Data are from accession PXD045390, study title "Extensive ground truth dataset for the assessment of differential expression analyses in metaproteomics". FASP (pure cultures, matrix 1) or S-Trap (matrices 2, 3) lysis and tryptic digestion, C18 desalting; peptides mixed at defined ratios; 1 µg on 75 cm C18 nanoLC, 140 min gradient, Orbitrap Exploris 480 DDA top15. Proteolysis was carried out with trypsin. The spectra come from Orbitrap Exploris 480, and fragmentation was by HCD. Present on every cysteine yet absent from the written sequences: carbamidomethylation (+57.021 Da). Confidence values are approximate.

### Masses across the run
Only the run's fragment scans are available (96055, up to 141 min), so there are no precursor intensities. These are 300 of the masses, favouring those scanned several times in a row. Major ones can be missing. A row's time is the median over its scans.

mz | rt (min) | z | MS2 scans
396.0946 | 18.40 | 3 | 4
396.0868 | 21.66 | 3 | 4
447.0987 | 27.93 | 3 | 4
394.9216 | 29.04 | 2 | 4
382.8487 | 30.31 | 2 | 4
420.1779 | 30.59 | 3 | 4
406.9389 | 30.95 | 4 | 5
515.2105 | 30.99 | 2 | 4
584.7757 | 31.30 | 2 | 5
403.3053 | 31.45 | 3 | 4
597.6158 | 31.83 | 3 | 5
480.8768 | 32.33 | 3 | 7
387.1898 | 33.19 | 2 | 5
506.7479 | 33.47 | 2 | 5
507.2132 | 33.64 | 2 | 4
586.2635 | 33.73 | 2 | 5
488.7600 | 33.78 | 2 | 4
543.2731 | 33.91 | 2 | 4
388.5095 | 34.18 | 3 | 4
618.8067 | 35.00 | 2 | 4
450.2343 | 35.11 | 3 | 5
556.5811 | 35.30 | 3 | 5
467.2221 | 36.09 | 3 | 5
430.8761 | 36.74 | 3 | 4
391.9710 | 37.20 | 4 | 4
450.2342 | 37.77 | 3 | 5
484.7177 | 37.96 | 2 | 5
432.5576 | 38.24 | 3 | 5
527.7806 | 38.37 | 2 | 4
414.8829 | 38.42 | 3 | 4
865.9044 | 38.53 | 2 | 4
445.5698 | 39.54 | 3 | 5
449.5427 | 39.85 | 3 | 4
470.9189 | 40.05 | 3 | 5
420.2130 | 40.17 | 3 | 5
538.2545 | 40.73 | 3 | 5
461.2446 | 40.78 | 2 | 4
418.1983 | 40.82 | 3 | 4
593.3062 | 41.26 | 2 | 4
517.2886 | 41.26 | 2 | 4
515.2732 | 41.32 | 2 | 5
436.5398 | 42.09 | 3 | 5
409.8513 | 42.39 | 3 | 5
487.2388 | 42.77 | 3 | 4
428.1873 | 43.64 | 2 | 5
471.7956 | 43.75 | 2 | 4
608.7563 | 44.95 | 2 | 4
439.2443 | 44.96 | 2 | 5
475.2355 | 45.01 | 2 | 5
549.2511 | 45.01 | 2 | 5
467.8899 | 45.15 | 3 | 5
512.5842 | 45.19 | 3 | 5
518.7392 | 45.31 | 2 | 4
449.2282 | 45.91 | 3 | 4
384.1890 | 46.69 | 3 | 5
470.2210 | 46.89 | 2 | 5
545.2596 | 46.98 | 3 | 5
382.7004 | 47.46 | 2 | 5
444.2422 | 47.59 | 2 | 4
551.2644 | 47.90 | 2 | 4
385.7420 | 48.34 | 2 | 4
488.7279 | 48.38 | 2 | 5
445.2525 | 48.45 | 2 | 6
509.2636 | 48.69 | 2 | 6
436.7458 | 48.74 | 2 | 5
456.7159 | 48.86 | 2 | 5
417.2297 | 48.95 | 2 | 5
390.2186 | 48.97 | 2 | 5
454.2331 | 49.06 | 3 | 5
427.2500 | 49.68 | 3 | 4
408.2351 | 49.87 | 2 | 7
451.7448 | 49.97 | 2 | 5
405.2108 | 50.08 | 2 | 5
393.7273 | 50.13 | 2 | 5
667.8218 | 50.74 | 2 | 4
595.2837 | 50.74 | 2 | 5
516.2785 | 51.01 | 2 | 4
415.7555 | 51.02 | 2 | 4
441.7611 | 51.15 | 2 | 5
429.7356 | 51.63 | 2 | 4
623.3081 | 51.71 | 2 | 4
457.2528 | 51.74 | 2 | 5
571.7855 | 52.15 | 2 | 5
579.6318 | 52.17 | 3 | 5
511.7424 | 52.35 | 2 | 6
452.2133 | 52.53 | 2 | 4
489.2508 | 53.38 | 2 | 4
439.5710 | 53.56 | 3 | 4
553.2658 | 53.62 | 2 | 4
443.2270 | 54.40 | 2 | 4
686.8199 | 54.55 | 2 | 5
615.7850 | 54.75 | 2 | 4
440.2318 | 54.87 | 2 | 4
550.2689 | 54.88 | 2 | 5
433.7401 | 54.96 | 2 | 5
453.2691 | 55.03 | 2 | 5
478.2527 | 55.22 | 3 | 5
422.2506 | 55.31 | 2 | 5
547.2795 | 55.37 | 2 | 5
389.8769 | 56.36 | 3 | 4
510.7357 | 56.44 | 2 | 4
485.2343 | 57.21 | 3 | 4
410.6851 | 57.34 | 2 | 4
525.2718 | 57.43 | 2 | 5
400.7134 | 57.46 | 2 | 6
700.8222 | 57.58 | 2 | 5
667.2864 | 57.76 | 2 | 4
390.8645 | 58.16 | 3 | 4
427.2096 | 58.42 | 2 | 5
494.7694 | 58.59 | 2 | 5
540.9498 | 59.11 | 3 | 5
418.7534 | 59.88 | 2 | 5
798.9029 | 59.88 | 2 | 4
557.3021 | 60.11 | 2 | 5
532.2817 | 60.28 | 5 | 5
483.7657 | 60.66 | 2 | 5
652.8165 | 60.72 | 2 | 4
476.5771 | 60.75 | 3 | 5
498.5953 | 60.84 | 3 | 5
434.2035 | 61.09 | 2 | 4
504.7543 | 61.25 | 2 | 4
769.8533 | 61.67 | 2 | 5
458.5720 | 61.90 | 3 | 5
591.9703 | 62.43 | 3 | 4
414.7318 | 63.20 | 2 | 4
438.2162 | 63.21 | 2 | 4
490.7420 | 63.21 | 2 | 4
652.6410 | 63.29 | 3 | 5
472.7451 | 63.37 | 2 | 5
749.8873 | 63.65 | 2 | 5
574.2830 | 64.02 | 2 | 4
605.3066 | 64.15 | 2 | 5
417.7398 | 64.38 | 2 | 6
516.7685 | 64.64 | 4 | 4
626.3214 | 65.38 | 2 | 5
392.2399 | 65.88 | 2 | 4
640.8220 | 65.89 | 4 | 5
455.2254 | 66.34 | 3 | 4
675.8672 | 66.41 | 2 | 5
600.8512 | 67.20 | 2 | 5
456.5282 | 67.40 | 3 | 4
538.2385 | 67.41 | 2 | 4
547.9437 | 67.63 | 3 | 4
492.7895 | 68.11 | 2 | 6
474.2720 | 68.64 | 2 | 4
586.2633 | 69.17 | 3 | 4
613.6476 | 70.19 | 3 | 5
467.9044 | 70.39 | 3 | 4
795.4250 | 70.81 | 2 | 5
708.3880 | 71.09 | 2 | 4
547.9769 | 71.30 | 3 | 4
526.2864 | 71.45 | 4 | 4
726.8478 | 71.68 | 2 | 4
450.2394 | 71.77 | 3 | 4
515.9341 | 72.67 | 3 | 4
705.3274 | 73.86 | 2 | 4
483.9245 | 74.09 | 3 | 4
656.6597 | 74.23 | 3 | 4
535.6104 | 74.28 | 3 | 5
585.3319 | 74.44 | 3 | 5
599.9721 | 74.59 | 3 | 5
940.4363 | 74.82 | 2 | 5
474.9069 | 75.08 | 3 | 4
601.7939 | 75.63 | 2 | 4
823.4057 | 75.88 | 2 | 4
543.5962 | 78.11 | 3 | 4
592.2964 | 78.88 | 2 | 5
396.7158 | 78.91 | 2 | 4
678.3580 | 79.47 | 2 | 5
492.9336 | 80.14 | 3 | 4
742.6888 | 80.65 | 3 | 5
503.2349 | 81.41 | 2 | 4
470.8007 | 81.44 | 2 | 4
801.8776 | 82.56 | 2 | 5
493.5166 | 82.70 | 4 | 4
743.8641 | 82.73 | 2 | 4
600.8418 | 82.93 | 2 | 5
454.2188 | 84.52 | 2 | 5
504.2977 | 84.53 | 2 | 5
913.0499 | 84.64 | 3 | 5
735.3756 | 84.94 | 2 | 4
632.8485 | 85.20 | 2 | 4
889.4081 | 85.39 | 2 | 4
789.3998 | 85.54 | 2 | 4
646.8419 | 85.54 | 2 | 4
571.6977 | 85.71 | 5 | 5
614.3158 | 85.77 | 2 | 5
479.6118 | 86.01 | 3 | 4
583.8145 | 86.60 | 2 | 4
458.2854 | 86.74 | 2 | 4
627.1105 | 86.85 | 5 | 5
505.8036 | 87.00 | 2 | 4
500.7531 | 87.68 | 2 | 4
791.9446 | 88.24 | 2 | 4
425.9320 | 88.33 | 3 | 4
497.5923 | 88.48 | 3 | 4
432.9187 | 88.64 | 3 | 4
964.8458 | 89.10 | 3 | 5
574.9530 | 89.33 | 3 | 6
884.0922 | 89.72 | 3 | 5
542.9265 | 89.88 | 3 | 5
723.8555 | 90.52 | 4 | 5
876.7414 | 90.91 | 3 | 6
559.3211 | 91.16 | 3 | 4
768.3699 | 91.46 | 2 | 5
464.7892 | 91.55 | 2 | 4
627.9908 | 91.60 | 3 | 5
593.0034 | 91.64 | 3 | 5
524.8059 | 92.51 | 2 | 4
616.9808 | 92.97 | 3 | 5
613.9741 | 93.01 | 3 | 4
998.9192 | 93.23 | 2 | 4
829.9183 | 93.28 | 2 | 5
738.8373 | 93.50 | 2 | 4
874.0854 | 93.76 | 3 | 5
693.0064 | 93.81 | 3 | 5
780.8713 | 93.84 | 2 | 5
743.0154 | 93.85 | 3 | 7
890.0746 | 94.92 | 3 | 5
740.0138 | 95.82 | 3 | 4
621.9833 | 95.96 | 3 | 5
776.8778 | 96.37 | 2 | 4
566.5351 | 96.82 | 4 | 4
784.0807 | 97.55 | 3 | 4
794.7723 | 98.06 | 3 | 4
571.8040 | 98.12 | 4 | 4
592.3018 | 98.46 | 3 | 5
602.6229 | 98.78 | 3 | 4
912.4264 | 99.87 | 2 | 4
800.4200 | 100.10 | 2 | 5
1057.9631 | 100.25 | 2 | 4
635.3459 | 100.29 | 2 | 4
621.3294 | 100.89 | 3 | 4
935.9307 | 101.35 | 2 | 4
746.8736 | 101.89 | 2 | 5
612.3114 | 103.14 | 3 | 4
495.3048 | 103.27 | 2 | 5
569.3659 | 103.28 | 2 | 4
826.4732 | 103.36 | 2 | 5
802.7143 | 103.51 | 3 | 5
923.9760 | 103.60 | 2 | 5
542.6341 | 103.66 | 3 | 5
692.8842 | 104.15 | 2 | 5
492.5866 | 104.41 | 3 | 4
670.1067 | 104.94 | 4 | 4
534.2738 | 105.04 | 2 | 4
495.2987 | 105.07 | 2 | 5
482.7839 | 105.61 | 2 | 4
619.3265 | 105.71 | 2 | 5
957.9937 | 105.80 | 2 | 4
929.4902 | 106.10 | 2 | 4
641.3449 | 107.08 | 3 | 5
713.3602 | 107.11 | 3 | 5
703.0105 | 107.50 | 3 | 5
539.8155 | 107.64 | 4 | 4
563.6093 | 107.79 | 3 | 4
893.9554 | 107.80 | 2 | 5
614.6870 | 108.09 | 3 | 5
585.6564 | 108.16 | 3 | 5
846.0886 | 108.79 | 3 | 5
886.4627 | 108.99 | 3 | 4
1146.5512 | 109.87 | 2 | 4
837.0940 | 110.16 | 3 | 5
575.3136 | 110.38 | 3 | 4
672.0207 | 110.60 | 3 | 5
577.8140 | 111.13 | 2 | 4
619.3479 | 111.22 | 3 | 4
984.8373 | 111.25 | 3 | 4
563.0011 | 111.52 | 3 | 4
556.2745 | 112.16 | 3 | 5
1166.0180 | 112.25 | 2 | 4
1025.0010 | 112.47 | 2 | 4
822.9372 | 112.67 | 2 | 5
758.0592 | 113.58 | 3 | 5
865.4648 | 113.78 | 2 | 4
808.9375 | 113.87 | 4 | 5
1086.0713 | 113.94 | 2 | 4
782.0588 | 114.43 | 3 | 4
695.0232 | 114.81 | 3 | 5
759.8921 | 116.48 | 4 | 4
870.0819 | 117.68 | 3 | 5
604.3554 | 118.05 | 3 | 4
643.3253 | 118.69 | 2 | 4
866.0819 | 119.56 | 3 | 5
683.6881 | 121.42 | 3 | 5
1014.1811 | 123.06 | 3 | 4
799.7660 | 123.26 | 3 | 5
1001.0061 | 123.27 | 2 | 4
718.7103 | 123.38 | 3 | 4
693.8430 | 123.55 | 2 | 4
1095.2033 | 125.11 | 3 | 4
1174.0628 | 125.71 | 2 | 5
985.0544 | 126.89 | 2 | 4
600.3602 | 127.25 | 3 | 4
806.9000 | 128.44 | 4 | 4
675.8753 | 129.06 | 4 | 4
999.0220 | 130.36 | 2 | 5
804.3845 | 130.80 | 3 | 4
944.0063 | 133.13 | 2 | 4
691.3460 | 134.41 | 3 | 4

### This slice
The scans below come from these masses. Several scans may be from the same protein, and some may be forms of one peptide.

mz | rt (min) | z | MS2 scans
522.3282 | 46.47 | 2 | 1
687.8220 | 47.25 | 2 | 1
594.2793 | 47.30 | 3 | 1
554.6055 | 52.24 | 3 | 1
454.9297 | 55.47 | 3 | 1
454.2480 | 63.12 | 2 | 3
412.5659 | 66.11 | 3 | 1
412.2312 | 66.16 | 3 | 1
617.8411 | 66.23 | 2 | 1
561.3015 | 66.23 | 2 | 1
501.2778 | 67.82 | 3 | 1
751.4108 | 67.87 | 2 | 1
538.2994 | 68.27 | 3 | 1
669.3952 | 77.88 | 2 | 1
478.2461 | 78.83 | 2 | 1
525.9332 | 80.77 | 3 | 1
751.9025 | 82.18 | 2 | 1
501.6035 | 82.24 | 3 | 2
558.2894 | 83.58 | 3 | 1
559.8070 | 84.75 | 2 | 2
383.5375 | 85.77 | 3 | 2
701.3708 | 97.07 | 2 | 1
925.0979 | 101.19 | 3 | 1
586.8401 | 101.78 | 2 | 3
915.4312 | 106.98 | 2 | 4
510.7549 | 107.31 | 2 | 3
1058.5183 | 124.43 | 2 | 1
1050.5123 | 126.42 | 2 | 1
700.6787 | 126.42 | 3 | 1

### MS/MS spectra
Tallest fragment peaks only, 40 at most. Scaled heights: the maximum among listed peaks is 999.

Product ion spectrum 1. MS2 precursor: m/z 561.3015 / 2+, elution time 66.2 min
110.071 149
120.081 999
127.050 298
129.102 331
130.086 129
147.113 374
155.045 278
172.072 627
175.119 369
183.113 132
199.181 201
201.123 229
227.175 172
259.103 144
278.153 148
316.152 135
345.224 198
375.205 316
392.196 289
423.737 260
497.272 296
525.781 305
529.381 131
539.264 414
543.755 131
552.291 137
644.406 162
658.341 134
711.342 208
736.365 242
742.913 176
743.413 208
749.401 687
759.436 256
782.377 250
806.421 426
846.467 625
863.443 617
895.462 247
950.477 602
Candidate: AGFSDDKIIR
Estimated confidence: very strong, 99%
Not ruled out: none close
Matched peaks:
120.08  Imm-F
175.12  y1+
423.74  y7++
497.27  y8++
525.78  y9++
529.38  y4+
552.29  p-H2O++
644.41  y5+
759.44  y6+
846.47  y7+

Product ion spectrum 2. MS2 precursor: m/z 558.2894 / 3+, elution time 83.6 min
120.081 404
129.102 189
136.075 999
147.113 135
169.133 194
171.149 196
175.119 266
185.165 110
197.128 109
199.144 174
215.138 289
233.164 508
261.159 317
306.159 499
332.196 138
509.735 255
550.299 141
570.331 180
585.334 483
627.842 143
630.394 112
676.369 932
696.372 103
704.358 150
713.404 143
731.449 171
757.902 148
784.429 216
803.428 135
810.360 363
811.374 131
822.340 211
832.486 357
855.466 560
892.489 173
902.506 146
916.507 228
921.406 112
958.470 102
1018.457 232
Candidate: ASYPDILLAGPERDR
Estimated confidence: strong, 85%
Not ruled out: none close
Matched peaks:
136.08  Imm-Y
175.12  y1+
570.33  y10++
627.84  y11++
676.37  y12++
757.90  y13++
855.47  b8-H2O+

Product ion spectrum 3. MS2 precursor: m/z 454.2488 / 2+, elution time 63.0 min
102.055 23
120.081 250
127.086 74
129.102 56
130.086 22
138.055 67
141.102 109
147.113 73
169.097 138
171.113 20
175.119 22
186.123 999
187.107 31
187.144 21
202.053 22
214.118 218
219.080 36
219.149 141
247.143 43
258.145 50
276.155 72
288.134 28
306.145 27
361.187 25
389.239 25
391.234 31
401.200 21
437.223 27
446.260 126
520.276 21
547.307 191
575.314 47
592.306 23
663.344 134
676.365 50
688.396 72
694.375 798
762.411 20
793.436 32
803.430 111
Candidate: NVFTGLEK
Estimated confidence: very strong, 99%
Not ruled out: none close
Matched peaks:
102.06  Imm-E
120.08  Imm-F
129.10  y1-H2O+
130.09  y1-NH3+
147.11  y1+
171.11  internal GL
186.12  a2+
214.12  b2+
219.15  internal VF-CO
247.14  internal VF
258.15  y2-H2O+
276.16  y2+
288.13  internal FTG-H2O
306.15  internal FTG
361.19  b3+
389.24  y3+
401.20  internal TGLE
446.26  y4+
547.31  y5+
676.37  y6-H2O+
694.38  y6+
793.44  y7+

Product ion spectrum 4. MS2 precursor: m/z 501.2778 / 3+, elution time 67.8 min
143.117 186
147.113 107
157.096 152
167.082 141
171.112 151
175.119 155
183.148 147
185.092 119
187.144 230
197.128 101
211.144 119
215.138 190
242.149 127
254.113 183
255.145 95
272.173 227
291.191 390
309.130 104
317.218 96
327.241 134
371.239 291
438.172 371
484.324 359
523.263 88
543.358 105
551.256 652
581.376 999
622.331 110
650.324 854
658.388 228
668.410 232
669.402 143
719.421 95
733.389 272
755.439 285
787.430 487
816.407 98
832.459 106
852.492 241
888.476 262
Candidate: NGHEIVPSSPLVPR
Estimated confidence: very strong, 99%
Not ruled out: none close
Matched peaks:
157.10  internal PS-CO
167.08  internal PS-H2O
175.12  y1+
183.15  internal PL-CO
185.09  internal PS
197.13  internal VP
211.14  internal PL
255.15  y2-NH3+
272.17  y2+
291.19  y5++
309.13  b3+
371.24  y3+
438.17  b4+
484.32  y4+
523.26  a5+
551.26  b5+
581.38  y5+
622.33  a6+
650.32  b6+
668.41  y6+
755.44  y7+
852.49  y8+

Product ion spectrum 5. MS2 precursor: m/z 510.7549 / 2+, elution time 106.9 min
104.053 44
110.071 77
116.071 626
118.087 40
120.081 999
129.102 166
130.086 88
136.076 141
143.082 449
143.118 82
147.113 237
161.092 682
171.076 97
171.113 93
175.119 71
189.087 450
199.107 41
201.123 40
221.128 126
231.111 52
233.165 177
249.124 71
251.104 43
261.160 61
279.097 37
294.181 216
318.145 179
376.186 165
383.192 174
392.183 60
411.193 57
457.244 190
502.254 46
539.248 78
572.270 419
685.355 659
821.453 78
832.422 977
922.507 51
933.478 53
Candidate: STFLDYFK
Estimated confidence: very strong, 99%
Not ruled out: none close
Matched peaks:
120.08  Imm-F
129.10  y1-H2O+
130.09  y1-NH3+
136.08  Imm-Y
147.11  y1+
161.09  a2+
171.08  b2-H2O+
189.09  b2+
221.13  internal TF-CO
231.11  internal TF-H2O
233.17  internal FL-CO
249.12  internal TF
251.10  internal DY-CO
261.16  internal FL
279.10  internal DY
294.18  y2+
318.15  b3-H2O+
376.19  internal FLD
392.18  internal LDY
457.24  y3+
539.25  internal FLDY
572.27  y4+
685.36  y5+
832.42  y6+
933.48  y7+

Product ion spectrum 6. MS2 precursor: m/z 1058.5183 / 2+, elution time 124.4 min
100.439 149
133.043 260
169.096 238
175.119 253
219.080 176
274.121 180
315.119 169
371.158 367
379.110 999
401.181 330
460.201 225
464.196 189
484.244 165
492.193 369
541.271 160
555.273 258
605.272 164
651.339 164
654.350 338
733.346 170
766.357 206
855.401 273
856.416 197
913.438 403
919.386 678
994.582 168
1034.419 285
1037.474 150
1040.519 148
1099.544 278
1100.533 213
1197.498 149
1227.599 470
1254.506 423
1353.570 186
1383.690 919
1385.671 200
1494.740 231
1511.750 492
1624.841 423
Candidate: M(ox)ACILQGVQSVFDTDLFR
Estimated confidence: very strong, 99%
Not ruled out: none close
Matched peaks:
133.04  Imm-C(cam)
175.12  y1+
219.08  b2+
274.12  internal CI
379.11  b3+
464.20  a4+
492.19  b4+
541.27  y9-H2O++
605.27  b5+
651.34  y5+
733.35  b6+
913.44  y7+
1040.52  b10-CH4SO+
1099.54  y9+
1227.60  y10+
1383.69  y12+
1511.75  y13+
1624.84  y14+
Probable second peptide in the scan: DSPAIAVIQTLQDNGAQVVGYDPEGM(ox)ENAR (3+), giving b4+ 371.16, b6+ 555.27, y9+ 1034.42, y11+ 1254.51, y12+ 1353.57

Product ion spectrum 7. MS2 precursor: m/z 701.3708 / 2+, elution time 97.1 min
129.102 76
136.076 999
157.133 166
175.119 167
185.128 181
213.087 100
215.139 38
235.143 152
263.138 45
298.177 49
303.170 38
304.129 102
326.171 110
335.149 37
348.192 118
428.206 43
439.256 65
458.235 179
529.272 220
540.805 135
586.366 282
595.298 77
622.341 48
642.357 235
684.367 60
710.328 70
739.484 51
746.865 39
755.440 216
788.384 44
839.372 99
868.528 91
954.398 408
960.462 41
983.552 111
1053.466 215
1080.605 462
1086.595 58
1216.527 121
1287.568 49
Relative to scan 2, the neutral mass is about 271.12 Da lighter. Shared peaks include that scan's y1+. Moved by the same mass, divided by the ion's charge: scan 2's y12++ to 540.81 (y10++ here), y13++ to 622.34 (y11++ here).
Candidate: ASYPDILLAGPER
Estimated confidence: very strong, 99%
Not ruled out: none close
Matched peaks:
136.08  Imm-Y
175.12  y1+
213.09  internal PD
304.13  b3-H2O+
326.17  internal PDI
439.26  internal PDIL
458.24  y4+
529.27  y5+
540.81  y10++
622.34  y11++
642.36  y6+
755.44  y7+
868.53  y8+
983.55  y9+
1080.61  y10+
Probable second peptide in the scan: LAYVDEDFLCR (2+), giving b2+ 185.13, y2+ 335.15, b3+ 348.19, y4+ 595.30, y5+ 710.33, y6+ 839.37, y7+ 954.40, y8+ 1053.47, y9+ 1216.53, y10+ 1287.57

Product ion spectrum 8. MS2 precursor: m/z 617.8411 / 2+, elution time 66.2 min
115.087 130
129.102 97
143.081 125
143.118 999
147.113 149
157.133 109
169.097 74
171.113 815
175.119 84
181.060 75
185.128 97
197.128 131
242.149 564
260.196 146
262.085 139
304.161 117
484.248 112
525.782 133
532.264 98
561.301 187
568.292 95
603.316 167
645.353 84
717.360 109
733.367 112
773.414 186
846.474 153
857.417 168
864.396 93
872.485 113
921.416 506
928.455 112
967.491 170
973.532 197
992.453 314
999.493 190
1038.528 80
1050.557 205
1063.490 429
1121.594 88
Compared with scan 1, the neutral mass is about 113.08 Da heavier. Shared peaks include that scan's y1+, y7+ and y9++.
Candidate: IAGFSDDKIIR
Estimated confidence: very strong, 99%
Not ruled out: none close
Matched peaks:
157.13  a2+
175.12  y1+
185.13  b2+
242.15  b3+
525.78  y9++
561.30  y10++
846.47  y7+
1050.56  y9+
1121.59  y10+
Probable second peptide in the scan: AVAAGM(ox)NPMDLK (2+), giving y1+ 147.11, b2+ 171.11, y2+ 260.20, y5+ 603.32, y6+ 717.36, y7+ 864.40, y8+ 921.42, y9+ 992.45, y10+ 1063.49

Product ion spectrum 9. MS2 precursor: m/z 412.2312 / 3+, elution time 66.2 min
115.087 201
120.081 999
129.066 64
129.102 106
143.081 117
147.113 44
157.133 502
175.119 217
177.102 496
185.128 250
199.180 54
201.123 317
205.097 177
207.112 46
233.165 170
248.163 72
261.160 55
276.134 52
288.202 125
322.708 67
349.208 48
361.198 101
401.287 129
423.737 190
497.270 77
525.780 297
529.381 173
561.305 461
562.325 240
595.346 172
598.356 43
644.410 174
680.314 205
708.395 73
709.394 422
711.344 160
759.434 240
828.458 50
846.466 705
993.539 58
Same neutral mass as scan 8, in a different charge state and at about the same time. Recurring here: scan 8's b2+, y1+, y7+, y9++ and y10++.
Candidate: IAGFSDDKIIR
Estimated confidence: very strong, 99%
Not ruled out: none close
Matched peaks:
120.08  Imm-F
129.07  internal AG
157.13  a2+
175.12  y1+
177.10  internal GF-CO
185.13  b2+
205.10  internal GF
276.13  internal AGF
288.20  y2+
322.71  y5++
401.29  y3+
423.74  y7++
497.27  y8++
525.78  y9++
529.38  y4+
561.31  y10++
644.41  y5+
759.43  y6+
828.46  y7-H2O+
846.47  y7+
993.54  y8+

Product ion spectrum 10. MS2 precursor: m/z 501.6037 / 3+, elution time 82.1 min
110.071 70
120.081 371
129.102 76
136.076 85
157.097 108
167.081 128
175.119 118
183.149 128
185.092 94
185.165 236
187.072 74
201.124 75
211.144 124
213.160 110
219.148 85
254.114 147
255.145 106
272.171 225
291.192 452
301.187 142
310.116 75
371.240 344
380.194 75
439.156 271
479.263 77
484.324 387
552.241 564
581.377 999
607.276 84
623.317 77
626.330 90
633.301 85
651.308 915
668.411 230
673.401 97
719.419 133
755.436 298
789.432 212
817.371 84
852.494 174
Against scan 4, this peptide measures about 0.98 Da heavier. Shared peaks include scan 4's y2+, y3+, y4+, y5+, y5++, y6+, y7+ and y8+. Moved by the same mass: that scan's b3+ to 310.12, b4+ to 439.16, b5+ to 552.24, b6+ to 651.31.
Candidate: N(deam)GHEIVPSSPLVPR
Estimated confidence: strong, 95%
Not ruled out: none close
Matched peaks:
110.07  Imm-H
157.10  internal PS-CO
167.08  internal PS-H2O
175.12  y1+
183.15  internal PL-CO
185.09  internal PS
185.17  internal IV-CO
211.14  internal PL
213.16  internal IV
255.15  y2-NH3+
272.17  y2+
291.19  y5++
310.12  b3+
371.24  y3+
380.19  internal HEI
439.16  b4+
479.26  internal HEIV
484.32  y4+
552.24  b5+
581.38  y5+
623.32  a6+
633.30  b6-H2O+
651.31  b6+
668.41  y6+
755.44  y7+
852.49  y8+

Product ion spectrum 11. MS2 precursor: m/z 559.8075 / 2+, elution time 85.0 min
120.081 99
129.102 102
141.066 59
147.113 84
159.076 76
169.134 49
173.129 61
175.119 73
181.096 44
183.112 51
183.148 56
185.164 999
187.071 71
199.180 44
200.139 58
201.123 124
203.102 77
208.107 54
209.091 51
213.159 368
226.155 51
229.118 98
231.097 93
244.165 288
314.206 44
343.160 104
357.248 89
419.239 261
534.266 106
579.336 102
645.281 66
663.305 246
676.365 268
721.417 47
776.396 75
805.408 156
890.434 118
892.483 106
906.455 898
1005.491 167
Candidate: LVTEGFDLPK
Estimated confidence: very strong, 99%
Not ruled out: none close
Matched peaks:
120.08  Imm-F
129.10  y1-H2O+
147.11  y1+
159.08  internal EG-CO
173.13  internal VT-CO
183.11  internal VT-H2O
185.16  a2+
187.07  internal EG
201.12  internal VT
203.10  internal TE-CO
213.16  b2+
226.16  y2-H2O+
231.10  internal TE
244.17  y2+
314.21  b3+
357.25  y3+
676.37  y6+
805.41  y7+
906.46  y8+
Probable second peptide in the scan: LDNLEDPFR (2+), giving y1+ 175.12, b2+ 229.12, b3+ 343.16, y3+ 419.24, y4+ 534.27, y5+ 663.31, y6+ 776.40, y7+ 890.43

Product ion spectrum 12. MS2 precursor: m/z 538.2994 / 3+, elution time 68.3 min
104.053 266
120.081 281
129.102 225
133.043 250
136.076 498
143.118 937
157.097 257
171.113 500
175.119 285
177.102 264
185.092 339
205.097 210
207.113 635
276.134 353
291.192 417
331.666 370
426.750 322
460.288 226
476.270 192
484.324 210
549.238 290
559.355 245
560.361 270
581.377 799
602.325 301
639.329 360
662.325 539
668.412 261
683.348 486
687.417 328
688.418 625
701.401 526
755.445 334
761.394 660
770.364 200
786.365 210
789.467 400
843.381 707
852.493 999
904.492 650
Against scan 4, this peptide measures about 111.06 Da heavier. The peaks in common include that scan's y1+, y4+, y5+, y5++, y6+, y7+ and y8+. Moved by the same mass: that scan's b4+ to 549.24 (b5+ here), b5+ to 662.33 (b6+ here), b6+ to 761.39 (b7+ here).
Candidate: KN(-nh3)GHEIVPSSPLVPR
Estimated confidence: moderate, 70%
Not ruled out: none close
Matched peaks:
175.12  y1+
291.19  y5++
331.67  b6++
426.75  y8++
484.32  y4+
549.24  b5+
581.38  y5+
662.33  b6+
668.41  y6+
755.45  y7+
761.39  b7+
852.49  y8+

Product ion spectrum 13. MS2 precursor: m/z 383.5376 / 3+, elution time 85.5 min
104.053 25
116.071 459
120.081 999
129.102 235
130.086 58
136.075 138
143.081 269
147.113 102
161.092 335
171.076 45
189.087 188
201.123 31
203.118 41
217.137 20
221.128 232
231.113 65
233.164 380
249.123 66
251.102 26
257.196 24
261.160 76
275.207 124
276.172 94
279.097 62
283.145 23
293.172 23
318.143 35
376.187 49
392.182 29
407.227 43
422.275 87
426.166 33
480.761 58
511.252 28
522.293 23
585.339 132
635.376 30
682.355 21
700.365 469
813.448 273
Against scan 5, the neutral mass is about 128.10 Da heavier. Recurring here: that scan's b2+ and y1+. Shifted by that mass: scan 5's y2+ to 422.28 (y3+ here), y3+ to 585.34 (y4+ here), y4+ to 700.37 (y5+ here), y5+ to 813.45 (y6+ here).
Candidate: STFLDYFKK
Estimated confidence: very strong, 99%
Not ruled out: none close
Matched peaks:
120.08  Imm-F
129.10  y1-H2O+
130.09  y1-NH3+
136.08  Imm-Y
147.11  y1+
161.09  a2+
171.08  b2-H2O+
189.09  b2+
221.13  internal TF-CO
231.11  internal TF-H2O
233.16  internal FL-CO
249.12  internal TF
251.10  internal DY-CO
257.20  y2-H2O+
261.16  internal FL
275.21  y2+
276.17  internal FK
279.10  internal DY
293.17  y4++
318.14  b3-H2O+
376.19  internal FLD
392.18  internal LDY
407.23  y6++
422.28  y3+
426.17  internal DYF
480.76  y7++
585.34  y4+
682.36  y5-H2O+
700.37  y5+
813.45  y6+

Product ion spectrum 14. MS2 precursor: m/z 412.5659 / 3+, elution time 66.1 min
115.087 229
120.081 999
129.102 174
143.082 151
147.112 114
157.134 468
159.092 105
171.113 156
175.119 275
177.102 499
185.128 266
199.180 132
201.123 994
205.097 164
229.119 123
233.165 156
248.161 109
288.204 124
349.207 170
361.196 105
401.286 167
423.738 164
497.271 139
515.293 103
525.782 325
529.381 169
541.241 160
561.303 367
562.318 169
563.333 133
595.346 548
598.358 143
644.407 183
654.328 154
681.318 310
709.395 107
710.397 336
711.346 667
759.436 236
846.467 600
Candidate: IAGFSDDKIIR via the M+1 peak
Estimated confidence: very strong, 99%
Not ruled out: none close
Matched peaks:
120.08  Imm-F
157.13  a2+
175.12  y1+
177.10  internal GF-CO
185.13  b2+
205.10  internal GF
288.20  y2+
401.29  y3+
423.74  y7++
497.27  y8++
525.78  y9++
529.38  y4+
561.30  y10++
644.41  y5+
759.44  y6+
846.47  y7+

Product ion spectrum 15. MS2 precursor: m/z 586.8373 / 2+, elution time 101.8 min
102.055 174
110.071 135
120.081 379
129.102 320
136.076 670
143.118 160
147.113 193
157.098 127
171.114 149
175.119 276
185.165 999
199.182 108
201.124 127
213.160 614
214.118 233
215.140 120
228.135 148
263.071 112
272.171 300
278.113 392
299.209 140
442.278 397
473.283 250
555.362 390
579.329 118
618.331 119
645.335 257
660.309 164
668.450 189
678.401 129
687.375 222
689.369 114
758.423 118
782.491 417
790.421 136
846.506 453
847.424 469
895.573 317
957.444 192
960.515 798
Candidate: YNLNLIGIPR
Estimated confidence: strong, 90%
Not ruled out: none close
Matched peaks:
136.08  Imm-Y
175.12  y1+
272.17  y2+
278.11  b2+
442.28  y4+
555.36  y5+
618.33  b5+
668.45  y6+
782.49  y7+
895.57  y8+

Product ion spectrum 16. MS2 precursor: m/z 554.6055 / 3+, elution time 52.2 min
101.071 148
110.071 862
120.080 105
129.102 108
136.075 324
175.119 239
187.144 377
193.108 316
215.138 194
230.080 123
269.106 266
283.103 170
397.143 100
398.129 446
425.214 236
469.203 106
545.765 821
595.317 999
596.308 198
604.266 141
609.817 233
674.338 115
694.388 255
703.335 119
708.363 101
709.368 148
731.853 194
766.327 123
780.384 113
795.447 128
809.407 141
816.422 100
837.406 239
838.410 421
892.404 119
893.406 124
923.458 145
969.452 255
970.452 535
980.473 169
Candidate: TPDEPGRGGSLNASFR via the M+1 peak
Estimated confidence: strong, 90%
Not ruled out: none close
Matched peaks:
120.08  Imm-F
175.12  y1+
469.20  b10-NH3++
609.82  y12++
674.34  y13++
731.85  y14++
780.38  y15++

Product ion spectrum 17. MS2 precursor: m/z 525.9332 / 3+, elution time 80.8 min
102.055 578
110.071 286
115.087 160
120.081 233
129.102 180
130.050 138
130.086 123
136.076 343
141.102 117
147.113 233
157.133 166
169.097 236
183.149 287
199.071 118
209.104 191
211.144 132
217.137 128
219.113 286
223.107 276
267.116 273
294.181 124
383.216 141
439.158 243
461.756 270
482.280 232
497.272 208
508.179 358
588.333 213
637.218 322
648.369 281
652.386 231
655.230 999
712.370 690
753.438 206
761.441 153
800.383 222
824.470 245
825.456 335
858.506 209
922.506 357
Candidate: YMLMPDHVPTVSGK via the M+1 peak
Estimated confidence: weak, 45%
Not ruled out: none close
Matched peaks:
110.07  Imm-H
129.10  y1-H2O+
130.09  y1-NH3+
136.08  Imm-Y
147.11  y1+
267.12  a2+
588.33  y6+
824.47  y8+

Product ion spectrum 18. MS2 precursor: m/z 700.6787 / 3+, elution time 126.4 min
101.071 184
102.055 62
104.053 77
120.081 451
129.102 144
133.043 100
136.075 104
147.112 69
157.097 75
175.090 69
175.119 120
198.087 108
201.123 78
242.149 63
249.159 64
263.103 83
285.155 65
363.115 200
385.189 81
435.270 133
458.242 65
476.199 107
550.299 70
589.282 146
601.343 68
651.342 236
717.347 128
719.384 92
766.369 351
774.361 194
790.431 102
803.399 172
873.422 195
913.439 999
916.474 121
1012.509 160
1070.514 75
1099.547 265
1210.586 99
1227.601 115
Relative to scan 6, this peptide measures about 16.01 Da lighter. The peaks in common include scan 6's y1+, y5+, y7+, y9+ and y10+. Shifted by that mass: that scan's b6+ to 717.35.
Candidate: MACILQGVQSVFDTDLFR
Estimated confidence: very strong, 99%
Not ruled out: none close
Matched peaks:
101.07  Imm-Q
104.05  Imm-M
120.08  Imm-F
129.10  internal GV-CO
133.04  Imm-C(cam)
157.10  internal GV
175.09  a2+
175.12  y1+
242.15  internal LQ
263.10  internal FD
285.16  internal QGV
363.12  b3+
435.27  y3+
458.24  internal ACIL
476.20  b4+
550.30  y4+
589.28  b5+
651.34  y5+
717.35  b6+
766.37  y6+
774.36  b7+
873.42  b8+
913.44  y7+
1012.51  y8+
1070.51  b10-H2O+
1099.55  y9+
1210.59  y10-NH3+
1227.60  y10+

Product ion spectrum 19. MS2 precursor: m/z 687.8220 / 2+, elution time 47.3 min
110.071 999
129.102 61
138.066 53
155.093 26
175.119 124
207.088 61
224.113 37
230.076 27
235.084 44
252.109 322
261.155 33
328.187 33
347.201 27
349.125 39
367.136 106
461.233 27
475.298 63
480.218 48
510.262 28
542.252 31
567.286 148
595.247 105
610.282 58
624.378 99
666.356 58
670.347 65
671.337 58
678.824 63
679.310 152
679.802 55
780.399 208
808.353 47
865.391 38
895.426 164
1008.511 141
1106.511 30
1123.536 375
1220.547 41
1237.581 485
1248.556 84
Candidate: HNDLDNVGYTAR
Estimated confidence: very strong, 99%
Not ruled out: none close
Matched peaks:
110.07  Imm-H
175.12  y1+
224.11  a2+
230.08  internal ND
235.08  b2-NH3+
252.11  b2+
347.20  y3+
349.13  b3-H2O+
367.14  b3+
480.22  b4+
510.26  y4+
567.29  y5+
595.25  b5+
610.28  y11-H2O++
666.36  y6+
678.82  p-H2O++
679.31  p-NH3++
780.40  y7+
808.35  b7+
895.43  y8+
1008.51  y9+
1106.51  y10-NH3+
1123.54  y10+
1220.55  y11-NH3+
1237.58  y11+

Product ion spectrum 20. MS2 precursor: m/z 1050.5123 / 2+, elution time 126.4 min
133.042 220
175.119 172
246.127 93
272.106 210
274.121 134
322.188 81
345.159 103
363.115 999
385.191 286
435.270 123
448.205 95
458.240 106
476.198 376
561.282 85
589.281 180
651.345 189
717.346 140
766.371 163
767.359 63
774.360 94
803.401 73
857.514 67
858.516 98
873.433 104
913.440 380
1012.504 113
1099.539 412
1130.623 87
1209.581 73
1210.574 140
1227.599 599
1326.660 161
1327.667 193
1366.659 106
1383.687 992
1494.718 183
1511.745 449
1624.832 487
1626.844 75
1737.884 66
Same neutral mass as scan 18, in a different charge state and at about the same time. The peaks in common include scan 18's y1+, y3+, y5+, y6+, y7+, y8+, y9+ and y10+.
Candidate: MACILQGVQSVFDTDLFR
Estimated confidence: very strong, 99%
Not ruled out: none close
Matched peaks:
133.04  Imm-C(cam)
175.12  y1+
246.13  internal CI-CO
274.12  internal CI
322.19  y2+
345.16  internal ACI
363.12  b3+
435.27  y3+
448.21  a4+
458.24  internal ACIL
476.20  b4+
589.28  b5+
651.35  y5+
717.35  b6+
766.37  y6+
774.36  b7+
873.43  b8+
913.44  y7+
1012.50  y8+
1099.54  y9+
1209.58  y10-H2O+
1210.57  y10-NH3+
1227.60  y10+
1326.66  y11+
1327.67  y11+ isotope
1366.66  y12-NH3+
1383.69  y12+
1494.72  y13-NH3+
1511.75  y13+
1624.83  y14+

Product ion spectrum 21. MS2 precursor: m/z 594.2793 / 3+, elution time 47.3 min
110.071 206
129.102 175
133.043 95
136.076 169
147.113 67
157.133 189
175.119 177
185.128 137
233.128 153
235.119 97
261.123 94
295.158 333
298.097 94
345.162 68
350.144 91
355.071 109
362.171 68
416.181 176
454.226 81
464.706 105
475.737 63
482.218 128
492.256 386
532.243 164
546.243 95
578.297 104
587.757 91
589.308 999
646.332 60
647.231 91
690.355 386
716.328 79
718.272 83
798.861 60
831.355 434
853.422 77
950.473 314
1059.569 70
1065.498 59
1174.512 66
Candidate: LACHPHDPYTPPGYR
Estimated confidence: very strong, 99%
Not ruled out: none close
Matched peaks:
110.07  Imm-H
133.04  Imm-C(cam)
136.08  Imm-Y
157.13  a2+
175.12  y1+
185.13  b2+
233.13  internal PY-CO
235.12  internal HP
261.12  internal PY
295.16  y5++
298.10  internal CH
345.16  b3+
350.14  internal PHD
362.17  internal PYT
416.18  b7++
464.71  b8++
475.74  y8++
482.22  b4+
492.26  y4+
546.24  b9++
587.76  b10-H2O++
589.31  y5+
690.36  y6+
716.33  b6+
831.36  b7+
853.42  y7+
950.47  y8+
1065.50  y9+
1174.51  b10-H2O+

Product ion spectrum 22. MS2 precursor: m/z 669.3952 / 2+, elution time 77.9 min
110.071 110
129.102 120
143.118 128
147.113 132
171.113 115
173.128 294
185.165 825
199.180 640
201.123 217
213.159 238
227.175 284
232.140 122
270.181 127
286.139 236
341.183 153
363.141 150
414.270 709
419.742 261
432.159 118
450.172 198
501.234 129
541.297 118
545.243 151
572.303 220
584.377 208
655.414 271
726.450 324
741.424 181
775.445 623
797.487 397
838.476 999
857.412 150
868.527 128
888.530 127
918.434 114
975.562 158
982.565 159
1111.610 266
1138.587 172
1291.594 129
Candidate: LIENAAAAGIPAVK
Estimated confidence: very strong, 99%
Not ruled out: none close
Matched peaks:
129.10  y1-H2O+
147.11  y1+
199.18  a2+
227.18  b2+
414.27  y4+
541.30  b5+
584.38  y6+
655.41  y7+
726.45  y8+
797.49  y9+
868.53  y10+
982.57  y11+
1111.61  y12+

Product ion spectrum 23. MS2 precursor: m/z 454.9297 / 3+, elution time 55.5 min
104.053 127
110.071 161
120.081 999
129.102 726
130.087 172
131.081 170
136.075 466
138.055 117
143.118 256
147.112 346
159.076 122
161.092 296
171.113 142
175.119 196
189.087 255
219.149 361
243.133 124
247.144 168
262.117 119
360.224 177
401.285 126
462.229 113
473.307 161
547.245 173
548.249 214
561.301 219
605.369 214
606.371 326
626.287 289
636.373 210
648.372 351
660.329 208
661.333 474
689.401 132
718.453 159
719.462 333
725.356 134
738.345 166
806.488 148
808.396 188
Compared with scan 9, this peptide measures about 128.10 Da heavier. Recurring here: scan 9's y1+, y3+ and y10++.
Candidate: KIAGFSDDKIIR
Estimated confidence: strong, 90%
Not ruled out: none close
Matched peaks:
120.08  Imm-F
175.12  y1+
401.29  y3+
561.30  y10++

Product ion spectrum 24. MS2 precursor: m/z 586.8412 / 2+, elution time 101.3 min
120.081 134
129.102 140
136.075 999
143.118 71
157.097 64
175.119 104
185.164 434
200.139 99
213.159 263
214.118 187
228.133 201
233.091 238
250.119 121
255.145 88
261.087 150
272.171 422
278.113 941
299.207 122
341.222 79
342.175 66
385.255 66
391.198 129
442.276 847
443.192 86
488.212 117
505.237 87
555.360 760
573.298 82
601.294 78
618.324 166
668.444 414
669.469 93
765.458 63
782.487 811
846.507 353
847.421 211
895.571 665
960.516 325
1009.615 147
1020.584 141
Same precursor as scan 15 and at about the same time. Recurring here: scan 15's b5+, y1+, y2+, y4+, y5+, y6+, y7+ and y8+.
Candidate: YNLNLIGIPR
Estimated confidence: very strong, 99%
Not ruled out: none close
Matched peaks:
136.08  Imm-Y
175.12  y1+
200.14  internal NL-CO
228.13  internal NL
250.12  a2+
255.15  y2-NH3+
261.09  b2-NH3+
272.17  y2+
278.11  b2+
342.18  internal NLN
385.26  y3+
391.20  b3+
442.28  y4+
488.21  b4-NH3+
505.24  b4+
555.36  y5+
601.29  b5-NH3+
618.32  b5+
668.44  y6+
765.46  y7-NH3+
782.49  y7+
895.57  y8+
1009.62  y9+

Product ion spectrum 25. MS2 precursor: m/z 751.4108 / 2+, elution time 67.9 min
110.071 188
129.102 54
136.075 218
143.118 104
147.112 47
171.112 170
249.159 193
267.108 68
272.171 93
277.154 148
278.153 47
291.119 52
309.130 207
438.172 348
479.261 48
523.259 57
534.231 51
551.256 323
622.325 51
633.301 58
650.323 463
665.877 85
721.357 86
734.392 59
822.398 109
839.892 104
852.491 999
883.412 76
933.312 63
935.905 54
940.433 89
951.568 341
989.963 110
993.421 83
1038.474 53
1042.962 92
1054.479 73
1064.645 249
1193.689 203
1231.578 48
Same neutral mass as scan 4, at another charge and at about the same time. Shared peaks include that scan's b3+, b4+, b5+, b6+, y2+ and y8+.
Candidate: NGHEIVPSSPLVPR
Estimated confidence: strong, 90%
Not ruled out: none close
Matched peaks:
110.07  Imm-H
267.11  internal HE
272.17  y2+
291.12  b3-H2O+
309.13  b3+
438.17  b4+
479.26  internal HEIV
523.26  a5+
534.23  b5-NH3+
551.26  b5+
622.33  a6+
633.30  b6-NH3+
650.32  b6+
665.88  y12++
852.49  y8+
951.57  y9+
1064.65  y10+
1193.69  y11+

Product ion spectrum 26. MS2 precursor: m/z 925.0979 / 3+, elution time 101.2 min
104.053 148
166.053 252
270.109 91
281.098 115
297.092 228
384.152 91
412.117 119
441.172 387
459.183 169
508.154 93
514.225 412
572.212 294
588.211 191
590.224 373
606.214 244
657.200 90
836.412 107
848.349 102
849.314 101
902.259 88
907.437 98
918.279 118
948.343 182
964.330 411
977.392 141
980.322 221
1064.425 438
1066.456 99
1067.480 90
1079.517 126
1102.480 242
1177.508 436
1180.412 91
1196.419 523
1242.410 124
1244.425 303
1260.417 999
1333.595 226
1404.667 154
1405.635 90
Candidate: WDKTDQQAEPGLAGVLSEDENWER
Estimated confidence: strong, 90%
Not ruled out: none close
Matched peaks:
514.23  b4-NH3+
848.35  y6+
977.39  y7+
1064.43  y8+
1102.48  b9+
1177.51  y9+
1333.60  y11+
Probable second peptide in the scan: ESAGGGMPGGM(ox)GGMGGMDMM(ox) (2+), giving y1+ 166.05, y2+ 297.09, y3+ 412.12, b6+ 459.18, b7+ 590.22, y6+ 657.20, y13+ 1260.42

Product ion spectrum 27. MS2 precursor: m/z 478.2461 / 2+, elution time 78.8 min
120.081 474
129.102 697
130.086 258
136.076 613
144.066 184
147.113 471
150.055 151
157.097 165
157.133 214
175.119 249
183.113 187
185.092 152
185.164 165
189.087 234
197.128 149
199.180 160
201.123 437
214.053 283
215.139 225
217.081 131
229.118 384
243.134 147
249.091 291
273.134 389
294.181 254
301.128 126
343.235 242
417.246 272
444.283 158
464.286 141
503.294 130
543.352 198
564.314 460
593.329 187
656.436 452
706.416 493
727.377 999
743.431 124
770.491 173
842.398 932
Candidate: IDYFLER
Estimated confidence: very strong, 99%
Not ruled out: none close
Matched peaks:
120.08  Imm-F
136.08  Imm-Y
175.12  y1+
201.12  a2+
229.12  b2+
417.25  y3+
564.31  y4+
727.38  y5+
842.40  y6+
Probable second peptide in the scan: NWLVTPVK (2+), giving y1+ 147.11, b2+ 301.13, y3+ 343.24, y4+ 444.28, y5+ 543.35, y6+ 656.44

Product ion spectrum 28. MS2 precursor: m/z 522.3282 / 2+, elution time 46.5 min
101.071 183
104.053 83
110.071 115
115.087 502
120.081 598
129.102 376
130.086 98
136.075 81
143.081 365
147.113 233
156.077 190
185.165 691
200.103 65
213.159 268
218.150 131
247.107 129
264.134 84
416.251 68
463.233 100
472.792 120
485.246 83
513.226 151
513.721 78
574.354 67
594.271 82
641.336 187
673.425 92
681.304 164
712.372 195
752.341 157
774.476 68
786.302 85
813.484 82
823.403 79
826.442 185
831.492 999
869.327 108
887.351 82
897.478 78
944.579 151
Candidate: VLGTVEGLKK
Estimated confidence: very strong, 99%
Not ruled out: none close
Matched peaks:
129.10  y1-H2O+
130.09  y1-NH3+
147.11  y1+
185.17  a2+
213.16  b2+
416.25  y8++
472.79  y9++
574.35  y5+
673.43  y6+
774.48  y7+
813.48  y8-H2O+
831.49  y8+
944.58  y9+

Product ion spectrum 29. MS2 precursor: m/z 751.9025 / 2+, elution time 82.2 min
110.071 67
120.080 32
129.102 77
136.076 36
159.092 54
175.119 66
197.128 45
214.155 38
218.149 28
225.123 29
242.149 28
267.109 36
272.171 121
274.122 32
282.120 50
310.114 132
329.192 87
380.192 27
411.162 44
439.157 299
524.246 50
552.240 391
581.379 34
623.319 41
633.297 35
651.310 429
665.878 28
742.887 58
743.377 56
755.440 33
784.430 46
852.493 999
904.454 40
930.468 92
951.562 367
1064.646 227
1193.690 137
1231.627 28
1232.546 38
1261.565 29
Same neutral mass as scan 10, in a different charge state and at about the same time. The peaks in common include that scan's b4+, b5+, b6+, y1+, y2+, y5+, y7+ and y8+.
Candidate: N(deam)GHEIVPSSPLVPR
Estimated confidence: very strong, 98%
Not ruled out: none close
Matched peaks:
110.07  Imm-H
175.12  y1+
197.13  internal VP
267.11  internal HE
272.17  y2+
282.12  a3+
310.11  b3+
380.19  internal HEI
411.16  a4+
439.16  b4+
524.25  a5+
552.24  b5+
581.38  y5+
623.32  a6+
633.30  b6-H2O+
651.31  b6+
665.88  y12++
755.44  y7+
852.49  y8+
951.56  y9+
1064.65  y10+
1193.69  y11+
1231.63  b12+

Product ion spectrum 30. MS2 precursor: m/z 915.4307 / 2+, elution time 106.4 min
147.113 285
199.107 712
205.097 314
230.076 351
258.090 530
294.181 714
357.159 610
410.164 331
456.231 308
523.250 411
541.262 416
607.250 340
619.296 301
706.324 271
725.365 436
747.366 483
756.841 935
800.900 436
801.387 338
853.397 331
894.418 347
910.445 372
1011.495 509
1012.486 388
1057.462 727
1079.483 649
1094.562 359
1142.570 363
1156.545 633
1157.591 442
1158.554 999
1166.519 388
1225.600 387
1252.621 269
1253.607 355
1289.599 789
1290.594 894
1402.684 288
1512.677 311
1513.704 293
Candidate: NDPTLMFTNAGM(ox)VQFK
Estimated confidence: very strong, 99%
Not ruled out: none close
Matched peaks:
147.11  y1+
230.08  b2+
294.18  y2+
410.16  b4-H2O+
523.25  b5-H2O+
541.26  b5+
725.37  y6+
800.90  y14++
910.45  y8+
1011.50  y9+
1094.56  y10-CH4SO+
1158.55  y10+
1225.60  y11-CH4SO+
1289.60  y11+
1290.59  y11+ isotope
1402.68  y12+

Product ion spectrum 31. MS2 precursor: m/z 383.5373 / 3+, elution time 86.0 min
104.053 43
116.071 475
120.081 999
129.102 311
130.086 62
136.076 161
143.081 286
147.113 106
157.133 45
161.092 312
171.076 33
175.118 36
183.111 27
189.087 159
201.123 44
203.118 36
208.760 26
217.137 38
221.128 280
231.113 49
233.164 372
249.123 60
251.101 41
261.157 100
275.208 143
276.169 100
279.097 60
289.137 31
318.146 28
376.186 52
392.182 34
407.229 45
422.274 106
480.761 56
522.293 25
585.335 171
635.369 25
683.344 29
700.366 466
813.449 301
Same precursor as scan 13 and at about the same time. The peaks in common include that scan's y1+, y2+, y3+, y4+, y5+, y6+, y6++ and y7++.
Candidate: STFLDYFKK
Estimated confidence: very strong, 99%
Not ruled out: none close
Matched peaks:
120.08  Imm-F
129.10  y1-H2O+
130.09  y1-NH3+
136.08  Imm-Y
147.11  y1+
161.09  a2+
171.08  b2-H2O+
189.09  b2+
221.13  internal TF-CO
231.11  internal TF-H2O
233.16  internal FL-CO
249.12  internal TF
251.10  internal DY-CO
261.16  internal FL
275.21  y2+
276.17  internal FK
279.10  internal DY
318.15  b3-H2O+
376.19  internal FLD
392.18  internal LDY
407.23  y6++
422.27  y3+
480.76  y7++
585.34  y4+
683.34  y5-NH3+
700.37  y5+
813.45  y6+

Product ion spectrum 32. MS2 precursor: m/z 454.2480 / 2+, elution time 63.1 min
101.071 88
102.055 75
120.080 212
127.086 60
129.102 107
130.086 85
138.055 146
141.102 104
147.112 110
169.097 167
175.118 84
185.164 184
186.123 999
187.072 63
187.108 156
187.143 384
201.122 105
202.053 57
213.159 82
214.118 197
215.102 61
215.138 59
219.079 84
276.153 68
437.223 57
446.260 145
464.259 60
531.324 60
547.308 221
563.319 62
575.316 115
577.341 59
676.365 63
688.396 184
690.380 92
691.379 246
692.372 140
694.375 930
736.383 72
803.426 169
Same precursor as scan 3 and at about the same time. Shared peaks include that scan's b2+, y1+, y2+, y4+, y5+ and y6+.
Candidate: NVFTGLEK
Estimated confidence: very strong, 99%
Not ruled out: none close
Matched peaks:
102.06  Imm-E
120.08  Imm-F
129.10  y1-H2O+
130.09  y1-NH3+
147.11  y1+
186.12  a2+
214.12  b2+
276.15  y2+
446.26  y4+
547.31  y5+
676.37  y6-H2O+
694.38  y6+

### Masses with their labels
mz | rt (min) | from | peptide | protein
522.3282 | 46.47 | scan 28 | VLGTVEGLKK | mannonate dehydratase (Q1MGU2)
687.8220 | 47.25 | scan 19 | HNDLDNVGYTAR | alaS
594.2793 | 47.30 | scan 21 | LACHPHDPYTPPGYR | mannonate dehydratase (Q1MGU2)
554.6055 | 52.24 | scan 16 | TPDEPGRGGSLNASFR via the M+1 peak | mannonate dehydratase (Q1MGU2)
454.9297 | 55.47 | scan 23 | KIAGFSDDKIIR | alaS
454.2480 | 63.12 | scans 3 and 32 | NVFTGLEK | alaS
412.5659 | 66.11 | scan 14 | IAGFSDDKIIR via the M+1 peak | alaS
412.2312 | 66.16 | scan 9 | IAGFSDDKIIR | alaS
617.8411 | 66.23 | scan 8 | IAGFSDDKIIR | alaS
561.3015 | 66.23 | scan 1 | AGFSDDKIIR | alaS
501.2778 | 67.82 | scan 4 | NGHEIVPSSPLVPR | alaS
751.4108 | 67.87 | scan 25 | NGHEIVPSSPLVPR | alaS
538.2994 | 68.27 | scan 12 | KN(-nh3)GHEIVPSSPLVPR (uncertain) | alaS, if the peptide is right
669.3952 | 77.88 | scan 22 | LIENAAAAGIPAVK | mannonate dehydratase (Q1MGU2)
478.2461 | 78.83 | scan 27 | IDYFLER | mannonate dehydratase (Q1MGU2)
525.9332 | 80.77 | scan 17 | YMLMPDHVPTVSGK via the M+1 peak (only a guess) | mannonate dehydratase (Q1MGU2), if the peptide is right
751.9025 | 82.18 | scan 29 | N(deam)GHEIVPSSPLVPR | alaS
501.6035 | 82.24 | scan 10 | N(deam)GHEIVPSSPLVPR | alaS
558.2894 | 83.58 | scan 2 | ASYPDILLAGPERDR | mannonate dehydratase (Q1MGU2)
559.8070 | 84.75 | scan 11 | LVTEGFDLPK | alaS
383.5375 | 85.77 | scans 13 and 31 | STFLDYFKK | alaS
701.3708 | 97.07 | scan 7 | ASYPDILLAGPER | mannonate dehydratase (Q1MGU2)
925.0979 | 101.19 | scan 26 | WDKTDQQAEPGLAGVLSEDENWER | mannonate dehydratase (Q1MGU2)
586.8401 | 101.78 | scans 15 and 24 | YNLNLIGIPR | mannonate dehydratase (Q1MGU2)
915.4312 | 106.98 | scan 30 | NDPTLMFTNAGM(ox)VQFK | alaS
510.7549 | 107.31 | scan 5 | STFLDYFK | alaS
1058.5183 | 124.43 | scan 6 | M(ox)ACILQGVQSVFDTDLFR | alaS
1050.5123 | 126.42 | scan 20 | MACILQGVQSVFDTDLFR | alaS
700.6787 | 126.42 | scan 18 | MACILQGVQSVFDTDLFR | alaS

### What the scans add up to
- Scans 1, 3, 4, 5, 6, 8, 9, 10, 11, 13, 14, 18, 19, 20, 23, 25, 29, 30, 31 and 32: 11 peptides of Alanine--tRNA ligase (alaS, Q1MFZ9, Rhizobium johnstonii). These scans cover residues 9-55, 74-85, 113-122, 142-153 and 234-251 of its 884 residues. Scan 12 may belong here too.
- Scans 2, 7, 15, 16, 21, 22, 24, 26, 27 and 28: 9 peptides of mannonate dehydratase (RL2336, Q1MGU2, Rhizobium johnstonii). These scans cover residues 71-85, 93-163, 175-189 and 194-203 of its 324 residues. Scan 17 may belong here too.